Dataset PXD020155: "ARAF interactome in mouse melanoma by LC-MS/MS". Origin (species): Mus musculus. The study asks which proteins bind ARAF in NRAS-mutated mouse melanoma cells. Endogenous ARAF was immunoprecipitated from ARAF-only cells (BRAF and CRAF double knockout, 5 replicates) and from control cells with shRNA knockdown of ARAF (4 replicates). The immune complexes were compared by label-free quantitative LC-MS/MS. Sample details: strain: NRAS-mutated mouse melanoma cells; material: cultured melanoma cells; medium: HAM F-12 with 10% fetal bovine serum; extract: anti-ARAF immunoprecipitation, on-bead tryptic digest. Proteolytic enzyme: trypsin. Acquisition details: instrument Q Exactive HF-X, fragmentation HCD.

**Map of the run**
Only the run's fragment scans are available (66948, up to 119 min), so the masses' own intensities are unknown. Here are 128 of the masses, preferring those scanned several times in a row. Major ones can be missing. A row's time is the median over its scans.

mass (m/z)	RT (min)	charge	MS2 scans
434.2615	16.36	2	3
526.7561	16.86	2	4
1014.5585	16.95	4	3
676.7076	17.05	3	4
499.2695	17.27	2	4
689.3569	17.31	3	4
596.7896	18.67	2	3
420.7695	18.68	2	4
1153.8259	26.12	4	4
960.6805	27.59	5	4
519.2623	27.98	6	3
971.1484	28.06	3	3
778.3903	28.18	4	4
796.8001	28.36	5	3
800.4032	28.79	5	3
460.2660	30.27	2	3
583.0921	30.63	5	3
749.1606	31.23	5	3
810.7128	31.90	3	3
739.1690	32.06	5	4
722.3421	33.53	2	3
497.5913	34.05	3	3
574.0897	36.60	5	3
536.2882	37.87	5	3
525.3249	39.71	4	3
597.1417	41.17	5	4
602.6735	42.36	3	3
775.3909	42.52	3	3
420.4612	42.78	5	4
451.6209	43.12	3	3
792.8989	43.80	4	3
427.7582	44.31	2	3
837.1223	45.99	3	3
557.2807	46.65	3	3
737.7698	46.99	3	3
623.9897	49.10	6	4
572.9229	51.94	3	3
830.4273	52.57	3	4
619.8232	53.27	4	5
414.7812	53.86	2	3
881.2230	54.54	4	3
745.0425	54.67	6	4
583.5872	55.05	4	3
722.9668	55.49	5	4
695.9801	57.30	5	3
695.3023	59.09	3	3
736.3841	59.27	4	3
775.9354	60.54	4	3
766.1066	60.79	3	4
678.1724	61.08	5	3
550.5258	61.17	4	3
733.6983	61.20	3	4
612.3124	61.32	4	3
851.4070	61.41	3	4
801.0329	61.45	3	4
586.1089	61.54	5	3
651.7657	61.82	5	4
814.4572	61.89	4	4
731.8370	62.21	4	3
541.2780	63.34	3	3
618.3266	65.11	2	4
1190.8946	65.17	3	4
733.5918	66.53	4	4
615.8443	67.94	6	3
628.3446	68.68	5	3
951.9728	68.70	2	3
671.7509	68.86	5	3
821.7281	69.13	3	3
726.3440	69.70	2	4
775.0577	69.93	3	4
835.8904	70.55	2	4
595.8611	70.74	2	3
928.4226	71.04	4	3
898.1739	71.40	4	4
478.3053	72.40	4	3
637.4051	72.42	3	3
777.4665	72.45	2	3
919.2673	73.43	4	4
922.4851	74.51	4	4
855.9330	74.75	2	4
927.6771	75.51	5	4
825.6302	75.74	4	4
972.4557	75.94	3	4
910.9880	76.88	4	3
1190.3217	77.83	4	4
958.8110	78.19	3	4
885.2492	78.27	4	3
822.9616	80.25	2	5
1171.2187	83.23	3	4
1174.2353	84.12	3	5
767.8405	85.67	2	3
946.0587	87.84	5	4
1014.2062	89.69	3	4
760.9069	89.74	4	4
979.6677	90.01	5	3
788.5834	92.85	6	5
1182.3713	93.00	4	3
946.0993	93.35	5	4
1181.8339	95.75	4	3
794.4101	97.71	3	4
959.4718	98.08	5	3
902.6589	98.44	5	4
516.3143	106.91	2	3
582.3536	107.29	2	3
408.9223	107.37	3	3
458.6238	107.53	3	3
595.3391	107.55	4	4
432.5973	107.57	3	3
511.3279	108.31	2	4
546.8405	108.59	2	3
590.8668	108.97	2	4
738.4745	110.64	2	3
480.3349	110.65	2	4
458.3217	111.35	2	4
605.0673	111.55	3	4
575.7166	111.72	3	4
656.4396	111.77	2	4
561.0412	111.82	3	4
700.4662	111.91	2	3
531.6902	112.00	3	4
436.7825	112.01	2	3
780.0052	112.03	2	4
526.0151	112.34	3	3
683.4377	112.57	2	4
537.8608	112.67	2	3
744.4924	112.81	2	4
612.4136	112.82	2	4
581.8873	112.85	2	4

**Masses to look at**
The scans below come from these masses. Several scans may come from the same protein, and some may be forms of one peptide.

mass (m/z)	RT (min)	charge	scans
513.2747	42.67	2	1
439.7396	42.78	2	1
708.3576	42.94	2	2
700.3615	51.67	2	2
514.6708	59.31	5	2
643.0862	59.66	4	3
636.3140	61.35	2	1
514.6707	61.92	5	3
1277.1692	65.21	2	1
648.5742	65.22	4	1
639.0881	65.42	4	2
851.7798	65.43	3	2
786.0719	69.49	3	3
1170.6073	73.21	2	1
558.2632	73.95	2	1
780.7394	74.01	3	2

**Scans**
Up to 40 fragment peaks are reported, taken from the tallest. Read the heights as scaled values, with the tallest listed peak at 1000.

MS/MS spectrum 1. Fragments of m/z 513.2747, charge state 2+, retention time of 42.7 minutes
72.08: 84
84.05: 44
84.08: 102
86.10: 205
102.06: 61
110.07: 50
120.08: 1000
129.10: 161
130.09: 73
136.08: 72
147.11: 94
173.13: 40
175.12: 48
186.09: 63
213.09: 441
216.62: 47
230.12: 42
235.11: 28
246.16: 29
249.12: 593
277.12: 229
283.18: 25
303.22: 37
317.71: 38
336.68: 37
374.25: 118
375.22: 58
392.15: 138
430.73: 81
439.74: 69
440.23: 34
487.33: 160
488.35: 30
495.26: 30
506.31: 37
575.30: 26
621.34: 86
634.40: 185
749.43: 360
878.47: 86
Fragment matches:
  120.08 Imm-F
  249.12 a2
  749.43 y6
  277.12 b2
  86.10 Imm-L/I
  634.40 y5
  129.10 y1-H2O
  487.33 y4
  392.15 b3
  374.25 y3
  84.08 Imm-K-NH3
  147.11 y1
  878.47 y7
  430.73 y7-H2O++
  130.09 y1-NH3
  439.74 y7++
  102.06 Imm-E
  375.22 y6++
  84.05 Imm-E-H2O
  317.71 y5++
  303.22 y2
Candidate peptides: {"FEDFLARK": "confident"}

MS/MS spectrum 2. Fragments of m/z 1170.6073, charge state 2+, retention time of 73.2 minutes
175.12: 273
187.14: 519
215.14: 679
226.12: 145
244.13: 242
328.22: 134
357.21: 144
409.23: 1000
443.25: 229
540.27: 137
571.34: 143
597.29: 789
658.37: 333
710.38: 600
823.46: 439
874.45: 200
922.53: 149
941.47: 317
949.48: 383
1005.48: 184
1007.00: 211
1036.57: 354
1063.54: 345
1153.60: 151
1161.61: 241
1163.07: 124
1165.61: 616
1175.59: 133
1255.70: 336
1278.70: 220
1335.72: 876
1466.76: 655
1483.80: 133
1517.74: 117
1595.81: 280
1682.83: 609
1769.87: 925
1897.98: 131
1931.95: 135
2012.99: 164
Fragment matches:
  409.23 y3
  1769.87 y16
  1335.72 y12
  597.29 y5
  215.14 b2
  1466.76 y13
  1165.61 y10
  1682.83 y15
  710.38 y6
  187.14 a2
  823.46 y7
  949.48 y17++
  1036.57 y9
  1063.54 y19++
  658.37 b6
  1595.81 y14
  175.12 y1
  244.13 int DK
  1161.61 precursor-H2O++
  443.25 b4
  1278.70 y11
  1007.00 y18++
  874.45 b8
  1005.48 b9
  2012.99 y18
  922.53 y8
  357.21 int IDK
  571.34 b5
  540.27 y4
  328.22 b3
  1175.59 b11
  1897.98 y17
  1517.74 b14
Candidate peptides: {"TIIDKSSEMGIENVILGMPHR": "confident"}

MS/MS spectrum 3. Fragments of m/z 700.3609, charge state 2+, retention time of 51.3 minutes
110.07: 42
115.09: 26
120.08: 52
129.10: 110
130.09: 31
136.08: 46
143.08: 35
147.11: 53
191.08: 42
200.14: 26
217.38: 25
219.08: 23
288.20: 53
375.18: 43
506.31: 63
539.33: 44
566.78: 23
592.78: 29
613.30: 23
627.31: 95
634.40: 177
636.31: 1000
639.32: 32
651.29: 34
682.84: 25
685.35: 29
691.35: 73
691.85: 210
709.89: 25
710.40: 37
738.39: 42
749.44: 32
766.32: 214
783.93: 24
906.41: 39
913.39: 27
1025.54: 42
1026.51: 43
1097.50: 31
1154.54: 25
Compared with scan 1, this peptide measures about 374.17 Da heavier. Recurring here: scan 1's y1 and y5. Moved by the same mass: scan 1's b2 to 651.29 (b5 here), b3 to 766.32 (b6 here).
Fragment matches:
  766.32 b6
  691.85 precursor-NH3++
  634.40 y5
  129.10 y1-H2O
  627.31 b10++
  691.35 precursor-H2O++
  147.11 y1
  120.08 Imm-F
  375.18 b3
  191.08 a2
  1025.54 y8
  651.29 b5
  130.09 y1-NH3
  1097.50 b9
  913.39 b7
  219.08 b2
Candidate peptides: {"SMRFEDFLARK": "confident"}

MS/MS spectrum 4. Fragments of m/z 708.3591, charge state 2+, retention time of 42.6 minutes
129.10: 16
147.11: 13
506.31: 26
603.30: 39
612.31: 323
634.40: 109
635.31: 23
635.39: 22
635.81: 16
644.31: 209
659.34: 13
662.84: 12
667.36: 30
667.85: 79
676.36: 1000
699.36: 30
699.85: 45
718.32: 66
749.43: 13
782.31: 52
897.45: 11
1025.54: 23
Against scan 3, the neutral mass is about 16.00 Da heavier. Recurring here: that scan's y1, y5 and y8. Moved by the same mass, divided by the ion's charge: scan 3's b6 to 782.31, b10++ to 635.31.
Fragment matches:
  676.36 precursor-CH4SO++
  634.40 y5
  718.32 b6-CH4SO
  782.31 b6
  699.85 precursor-NH3++
  699.36 precursor-H2O++
  635.31 b10++
  1025.54 y8
  129.10 y1-H2O
  749.43 y6
  147.11 y1
Candidate peptides: {"SM[Oxidation]RFEDFLARK": "probable"}

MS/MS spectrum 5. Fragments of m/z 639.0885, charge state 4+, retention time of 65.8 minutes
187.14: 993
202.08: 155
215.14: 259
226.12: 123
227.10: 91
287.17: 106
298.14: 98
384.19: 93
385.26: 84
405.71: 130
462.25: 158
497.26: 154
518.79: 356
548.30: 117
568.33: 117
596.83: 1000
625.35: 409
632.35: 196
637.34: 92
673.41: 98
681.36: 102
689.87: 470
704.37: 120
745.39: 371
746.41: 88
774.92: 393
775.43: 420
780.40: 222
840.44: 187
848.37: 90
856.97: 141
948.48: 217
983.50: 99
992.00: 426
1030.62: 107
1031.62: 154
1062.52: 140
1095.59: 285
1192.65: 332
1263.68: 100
Fragment matches:
  187.14 a2
  689.87 y12++
  992.00 y18++
  775.43 y14++ iso1
  625.35 y11++
  774.92 y14++
  518.79 y9++
  215.14 b2
  780.40 y21+++
  948.48 y17++
  840.44 y15++
  462.25 y8++
  1062.52 b10
  405.71 y7++
  704.37 y19+++
  568.33 y10++
  681.36 y12-NH3++
  746.41 y13++
Candidate peptides: {"TIIDKSSEMGIENVILGMPHRGR": "confident"}

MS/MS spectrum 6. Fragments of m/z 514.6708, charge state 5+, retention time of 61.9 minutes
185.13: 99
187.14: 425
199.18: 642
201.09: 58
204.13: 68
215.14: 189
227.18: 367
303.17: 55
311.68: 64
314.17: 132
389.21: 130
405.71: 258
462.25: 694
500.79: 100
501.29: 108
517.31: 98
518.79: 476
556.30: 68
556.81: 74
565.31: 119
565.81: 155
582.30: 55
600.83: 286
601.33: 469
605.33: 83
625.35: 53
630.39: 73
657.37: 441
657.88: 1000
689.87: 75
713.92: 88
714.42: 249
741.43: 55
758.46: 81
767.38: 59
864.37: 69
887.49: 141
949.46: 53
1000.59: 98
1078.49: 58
Against scan 5, the neutral mass is about 15.99 Da heavier. The peaks in common include scan 5's b2, y7++, y8++, y9++, y11++ and y12++.
Fragment matches:
  462.25 y8++
  518.79 y9++
  187.14 a2
  405.71 y7++
  215.14 b2
  605.33 y5-NH3
  689.87 y12++
  311.68 y5++
  767.38 b14++
  303.17 y5-NH3++
  625.35 y11++
Candidate peptides: {"TIIDKSSEM[Oxidation]GIENVILGMPHRGR": "probable"}
Looks chimeric with: ILLAELEQLKGQGK (3+, m/z 513.98): y2 204.13, b2 227.18, y4 389.21, y5 517.31, y6 630.39, y7 758.46, y8 887.49

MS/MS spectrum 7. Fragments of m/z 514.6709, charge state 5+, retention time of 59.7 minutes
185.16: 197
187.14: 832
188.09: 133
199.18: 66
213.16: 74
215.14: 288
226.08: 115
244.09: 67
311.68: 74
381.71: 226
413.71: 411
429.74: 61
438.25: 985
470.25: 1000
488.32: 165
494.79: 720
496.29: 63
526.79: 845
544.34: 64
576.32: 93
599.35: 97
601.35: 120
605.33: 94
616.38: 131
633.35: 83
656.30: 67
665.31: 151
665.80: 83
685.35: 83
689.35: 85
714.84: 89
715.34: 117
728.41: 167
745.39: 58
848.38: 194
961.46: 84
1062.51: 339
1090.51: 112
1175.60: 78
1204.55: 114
Compared with scan 5, the neutral mass is about 15.99 Da heavier. The peaks in common include scan 5's b2 and b10. Shifted by that mass, divided by the ion's charge: that scan's y7++ to 413.71, y8++ to 470.25, y9++ to 526.79, y10++ to 576.32, y11++ to 633.35.
Fragment matches:
  470.25 y8++
  438.25 y8-CH4SO++
  526.79 y9++
  187.14 a2
  494.79 y9-CH4SO++
  413.71 y7++
  1062.51 b10
  215.14 b2
  381.71 y7-CH4SO++
  185.16 int VI-CO
  601.35 y11-CH4SO++
  226.08 int EN-H2O
  605.33 y5-NH3
  576.32 y10++
  689.35 y12-NH3++
  633.35 y11++
  1175.60 b11
  311.68 y5++
  213.16 int VI
  244.09 int EN
Candidate peptides: {"TIIDKSSEMGIENVILGM[Oxidation]PHRGR": "probable"}

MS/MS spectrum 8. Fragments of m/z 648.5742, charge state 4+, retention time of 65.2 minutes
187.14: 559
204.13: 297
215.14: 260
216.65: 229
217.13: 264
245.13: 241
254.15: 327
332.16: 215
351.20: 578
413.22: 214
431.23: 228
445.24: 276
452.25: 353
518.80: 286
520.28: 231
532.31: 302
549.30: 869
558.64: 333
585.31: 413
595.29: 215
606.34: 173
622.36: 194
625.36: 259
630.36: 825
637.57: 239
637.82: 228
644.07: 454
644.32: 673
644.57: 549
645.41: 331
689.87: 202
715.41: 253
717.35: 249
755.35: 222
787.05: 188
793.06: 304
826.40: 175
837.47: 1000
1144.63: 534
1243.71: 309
Fragment matches:
  644.32 precursor-NH3++++
  187.14 a2
  644.57 precursor-NH3++++ iso1
  644.07 precursor-H2O++++
  793.06 y21+++
  518.80 y9++
  215.14 b2
  625.36 y11++
  755.35 y20+++
  689.87 y12++
  622.36 y5
Candidate peptides: {"TIIDKSSEMGIENVILGMPHRGR + a calcium ion in place of two protons (+37.947 Da) (site open)": "possible"}

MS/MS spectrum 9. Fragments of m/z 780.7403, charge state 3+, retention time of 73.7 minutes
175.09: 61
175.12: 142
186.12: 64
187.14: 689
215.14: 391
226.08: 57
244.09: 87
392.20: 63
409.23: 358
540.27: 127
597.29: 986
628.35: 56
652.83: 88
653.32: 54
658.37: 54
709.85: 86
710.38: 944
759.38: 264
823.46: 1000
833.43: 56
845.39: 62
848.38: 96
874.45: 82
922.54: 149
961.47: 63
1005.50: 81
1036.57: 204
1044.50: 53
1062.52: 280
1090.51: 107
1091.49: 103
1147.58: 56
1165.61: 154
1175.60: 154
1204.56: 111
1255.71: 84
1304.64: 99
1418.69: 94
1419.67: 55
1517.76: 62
Same neutral mass as scan 2, at another charge and at about the same time. The peaks in common include that scan's y3, y4, y5, y6, y7, y8, y9 and y10.
Fragment matches:
  823.46 y7
  597.29 y5
  710.38 y6
  187.14 a2
  215.14 b2
  409.23 y3
  1062.52 b10
  759.38 b14++
  1036.57 y9
  1175.60 b11
  1165.61 y10
  922.54 y8
  175.12 y1
  540.27 y4
  1304.64 b12
  1418.69 b13
  652.83 b12++
  244.09 int EN
  709.85 b13++
  874.45 b8
  1005.50 b9
  392.20 y3-NH3
  1517.76 b14
  226.08 int EN-H2O
  658.37 b6
  1044.50 b10-H2O
Candidate peptides: {"TIIDKSSEMGIENVILGMPHR": "confident"}

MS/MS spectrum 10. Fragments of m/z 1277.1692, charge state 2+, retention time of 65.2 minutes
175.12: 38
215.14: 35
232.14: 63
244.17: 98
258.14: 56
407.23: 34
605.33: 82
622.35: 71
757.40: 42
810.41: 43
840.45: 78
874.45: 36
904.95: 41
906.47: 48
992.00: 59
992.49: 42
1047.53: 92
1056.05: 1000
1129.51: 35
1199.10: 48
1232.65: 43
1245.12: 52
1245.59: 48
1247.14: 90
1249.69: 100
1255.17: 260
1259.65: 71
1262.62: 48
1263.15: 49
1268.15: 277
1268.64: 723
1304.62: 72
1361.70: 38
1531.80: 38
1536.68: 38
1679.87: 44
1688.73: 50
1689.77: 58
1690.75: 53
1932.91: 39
The same neutral mass as scan 5, in a different charge state. The peaks in common include that scan's b2, y15++ and y18++.
Fragment matches:
  1056.05 y19++
  1268.64 precursor-NH3++
  1268.15 precursor-H2O++
  1249.69 y11
  1047.53 y19-NH3++
  605.33 y5-NH3
  840.45 y15++
  1304.62 b12
  622.35 y5
  232.14 y2
  992.00 y18++
  906.47 y8-NH3
  1679.87 y15
  1232.65 y11-NH3
  810.41 y7
  904.95 y16++
  175.12 y1
  1361.70 y12-NH3
  1531.80 y14-NH3
  874.45 b8
  215.14 b2
Candidate peptides: {"TIIDKSSEMGIENVILGMPHRGR": "probable"}

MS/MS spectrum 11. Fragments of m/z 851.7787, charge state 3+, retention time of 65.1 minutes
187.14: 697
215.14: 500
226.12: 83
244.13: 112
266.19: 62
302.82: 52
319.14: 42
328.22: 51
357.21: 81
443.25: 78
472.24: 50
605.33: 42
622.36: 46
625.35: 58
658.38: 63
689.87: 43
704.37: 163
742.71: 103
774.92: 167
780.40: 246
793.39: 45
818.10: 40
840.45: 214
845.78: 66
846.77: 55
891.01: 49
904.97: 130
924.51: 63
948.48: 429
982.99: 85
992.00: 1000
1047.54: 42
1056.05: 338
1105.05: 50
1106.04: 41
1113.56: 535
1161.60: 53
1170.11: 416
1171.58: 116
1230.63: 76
Same neutral mass as scan 10, in a different charge state and at about the same time. The peaks in common include scan 10's b2, y5, y15++, y16++, y18++ and y19++.
Fragment matches:
  992.00 y18++
  187.14 a2
  1113.56 y20++
  215.14 b2
  948.48 y17++
  1170.11 y21++
  1056.05 y19++
  780.40 y21+++
  840.45 y15++
  774.92 y14++
  904.97 y16++
  244.13 int DK
  742.71 y20+++
  982.99 y18-H2O++
  357.21 int IDK
  443.25 b4
  845.78 precursor-H2O+++
  658.38 b6
  625.35 y11++
  1161.60 b21++
  328.22 b3
  1105.05 y20-NH3++
  622.36 y5
  793.39 y7-NH3
  689.87 y12++
  605.33 y5-NH3
  1047.54 y19-NH3++
  818.10 y22+++
Candidate peptides: {"TIIDKSSEMGIENVILGMPHRGR": "confident"}

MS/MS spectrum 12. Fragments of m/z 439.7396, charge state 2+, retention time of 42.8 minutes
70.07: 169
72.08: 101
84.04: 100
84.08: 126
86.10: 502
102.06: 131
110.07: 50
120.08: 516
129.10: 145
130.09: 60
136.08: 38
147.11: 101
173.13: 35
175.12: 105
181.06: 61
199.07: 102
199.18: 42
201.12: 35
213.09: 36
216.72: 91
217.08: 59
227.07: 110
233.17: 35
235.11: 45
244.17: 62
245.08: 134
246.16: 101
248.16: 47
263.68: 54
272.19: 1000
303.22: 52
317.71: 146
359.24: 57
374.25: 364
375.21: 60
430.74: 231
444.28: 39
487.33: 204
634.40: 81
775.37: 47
Compared with scan 1, the neutral mass is about 147.07 Da lighter. Recurring here: that scan's y1, y2, y3, y4, y5 and y5++. Shifted by that mass: scan 1's b3 to 245.08 (b2 here).
Fragment matches:
  120.08 Imm-F
  86.10 Imm-L/I
  374.25 y3
  430.74 precursor-H2O++
  487.33 y4
  317.71 y5++
  129.10 y1-H2O
  245.08 b2
  102.06 a1
  84.08 Imm-K-NH3
  227.07 b2-H2O
  147.11 y1
  84.04 Imm-E-H2O
  634.40 y5
  244.17 y4++
  130.09 y1-NH3
  217.08 a2
  303.22 y2
Candidate peptides: {"EDFLARK": "confident"}

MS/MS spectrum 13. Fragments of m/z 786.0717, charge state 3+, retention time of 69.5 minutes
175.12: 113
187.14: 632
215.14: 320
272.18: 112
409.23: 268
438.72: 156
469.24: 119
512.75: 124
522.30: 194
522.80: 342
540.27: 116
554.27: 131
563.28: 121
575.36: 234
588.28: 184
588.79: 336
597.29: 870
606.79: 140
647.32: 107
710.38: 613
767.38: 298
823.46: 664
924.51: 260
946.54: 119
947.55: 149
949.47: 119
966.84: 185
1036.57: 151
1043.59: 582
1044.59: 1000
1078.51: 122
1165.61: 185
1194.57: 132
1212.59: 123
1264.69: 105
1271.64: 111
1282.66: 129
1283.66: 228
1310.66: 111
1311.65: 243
Against scan 2, this peptide measures about 15.99 Da heavier. The peaks in common include scan 2's y1, y3, y4, y5, y6, y7, y9 and y10.
Fragment matches:
  597.29 y5
  823.46 y7
  187.14 a2
  710.38 y6
  215.14 b2
  767.38 b14++
  409.23 y3
  1165.61 y10
  1036.57 y9
  1078.51 b10
  540.27 y4
  175.12 y1
Candidate peptides: {"TIIDKSSEM[Oxidation]GIENVILGMPHR": "confident"}

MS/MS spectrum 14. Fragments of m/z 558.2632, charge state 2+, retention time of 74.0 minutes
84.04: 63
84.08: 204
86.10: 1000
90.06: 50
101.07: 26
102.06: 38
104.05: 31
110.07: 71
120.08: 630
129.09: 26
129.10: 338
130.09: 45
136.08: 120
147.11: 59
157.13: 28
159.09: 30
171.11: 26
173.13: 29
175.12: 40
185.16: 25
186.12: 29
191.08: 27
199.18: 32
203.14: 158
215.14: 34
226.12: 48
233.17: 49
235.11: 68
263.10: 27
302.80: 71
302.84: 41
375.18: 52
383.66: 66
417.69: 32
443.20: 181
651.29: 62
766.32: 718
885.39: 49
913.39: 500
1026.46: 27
Against scan 3, the neutral mass is about 284.20 Da lighter. Shared peaks include scan 3's b3, b5, b6 and b7.
Fragment matches:
  86.10 Imm-L/I
  766.32 b6
  120.08 Imm-F
  913.39 b7
  203.14 y2
  235.11 int DF-CO
  383.66 b6++
  84.04 Imm-E-H2O
  651.29 b5
  375.18 b3
  90.06 y1
  885.39 a7
  102.06 Imm-E
  104.05 Imm-M
  191.08 a2
  263.10 int DF
Candidate peptides: {"SMRFEDFLA": "confident"}

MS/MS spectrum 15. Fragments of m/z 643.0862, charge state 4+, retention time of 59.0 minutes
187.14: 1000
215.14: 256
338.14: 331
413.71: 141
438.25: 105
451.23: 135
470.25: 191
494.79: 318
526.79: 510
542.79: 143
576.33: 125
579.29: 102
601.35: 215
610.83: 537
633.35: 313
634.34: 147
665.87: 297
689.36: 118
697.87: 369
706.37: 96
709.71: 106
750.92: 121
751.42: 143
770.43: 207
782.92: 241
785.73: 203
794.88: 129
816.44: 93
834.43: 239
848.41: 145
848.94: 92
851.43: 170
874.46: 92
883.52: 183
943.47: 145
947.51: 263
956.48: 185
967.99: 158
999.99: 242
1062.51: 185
The same neutral mass as scan 7, in a different charge state. The peaks in common include that scan's b2, b10, y7++, y8++, y9++, y10++ and y11++.
Fragment matches:
  187.14 a2
  526.79 y9++
  697.87 y12++
  494.79 y9-CH4SO++
  633.35 y11++
  665.87 y12-CH4SO++
  215.14 b2
  999.99 y18++
  782.92 y14++
  601.35 y11-CH4SO++
  785.73 y21+++
  470.25 y8++
  956.48 y17++
  1062.51 b10
  967.99 y18-CH4SO++
  751.42 y14-CH4SO++ iso1
  413.71 y7++
  576.33 y10++
  750.92 y14-CH4SO++
  689.36 y12-NH3++
  438.25 y8-CH4SO++
Candidate peptides: {"TIIDKSSEMGIENVILGM[Oxidation]PHRGR": "confident"}

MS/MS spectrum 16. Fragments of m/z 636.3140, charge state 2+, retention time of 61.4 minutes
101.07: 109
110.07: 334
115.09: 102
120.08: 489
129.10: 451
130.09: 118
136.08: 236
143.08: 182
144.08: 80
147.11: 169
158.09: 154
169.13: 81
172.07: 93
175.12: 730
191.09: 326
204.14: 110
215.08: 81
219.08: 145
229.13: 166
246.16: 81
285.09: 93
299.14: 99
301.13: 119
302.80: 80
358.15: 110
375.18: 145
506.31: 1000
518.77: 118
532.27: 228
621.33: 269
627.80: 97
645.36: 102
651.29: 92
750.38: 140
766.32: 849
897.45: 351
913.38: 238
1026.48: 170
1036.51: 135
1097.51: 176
Compared with scan 3, this peptide measures about 128.09 Da lighter. The peaks in common include scan 3's b2, b3, b5, b6, b7 and b9. Moved by the same mass: that scan's y5 to 506.31 (y4 here), y8 to 897.45 (y7 here).
Fragment matches:
  506.31 y4
  766.32 b6
  175.12 y1
  120.08 Imm-F
  897.45 y7
  191.09 a2
  913.38 b7
  1097.51 b9
  1026.48 b8
  229.13 y2-NH3
  158.09 y1-NH3
  219.08 b2
  375.18 b3
  750.38 y6
  1036.51 y8-NH3
  518.77 y8-NH3++
  358.15 b3-NH3
  627.80 precursor-NH3++
  651.29 b5
  246.16 y2
Candidate peptides: {"SMRFEDFLAR": "confident"}

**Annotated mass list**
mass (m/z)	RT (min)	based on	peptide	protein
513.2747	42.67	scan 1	FEDFLARK	Ogdhl
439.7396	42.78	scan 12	EDFLARK	Ogdhl
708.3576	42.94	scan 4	SM[Oxidation]RFEDFLARK	Ogdhl
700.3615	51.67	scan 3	SMRFEDFLARK	Ogdhl
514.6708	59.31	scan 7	TIIDKSSEMGIENVILGM[Oxidation]PHRGR	Ogdhl
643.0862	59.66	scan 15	TIIDKSSEMGIENVILGM[Oxidation]PHRGR	Ogdhl
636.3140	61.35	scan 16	SMRFEDFLAR	Ogdhl
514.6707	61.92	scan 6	TIIDKSSEM[Oxidation]GIENVILGMPHRGR	Ogdhl
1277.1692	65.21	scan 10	TIIDKSSEMGIENVILGMPHRGR	Ogdhl
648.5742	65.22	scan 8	TIIDKSSEMGIENVILGMPHRGR with a calcium ion in place of two protons (+37.947 Da) (unlocalised) (only a guess)	Ogdhl, if the peptide is right
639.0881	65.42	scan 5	TIIDKSSEMGIENVILGMPHRGR	Ogdhl
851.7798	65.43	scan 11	TIIDKSSEMGIENVILGMPHRGR	Ogdhl
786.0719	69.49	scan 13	TIIDKSSEM[Oxidation]GIENVILGMPHR	Ogdhl
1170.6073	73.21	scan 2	TIIDKSSEMGIENVILGMPHR	Ogdhl
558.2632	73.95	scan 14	SMRFEDFLA	Ogdhl
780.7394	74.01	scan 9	TIIDKSSEMGIENVILGMPHR	Ogdhl

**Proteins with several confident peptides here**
- Scans 1, 2, 3, 4, 5, 6, 7, 9, 10, 11, 12, 13, 14, 15 and 16: 7 peptides of 2-oxoglutarate dehydrogenase-like, mitochondrial (Ogdhl, B2RXT3). These scans cover residues 248-258 and 279-301 of its 1010 residues. Scan 8 may belong here too.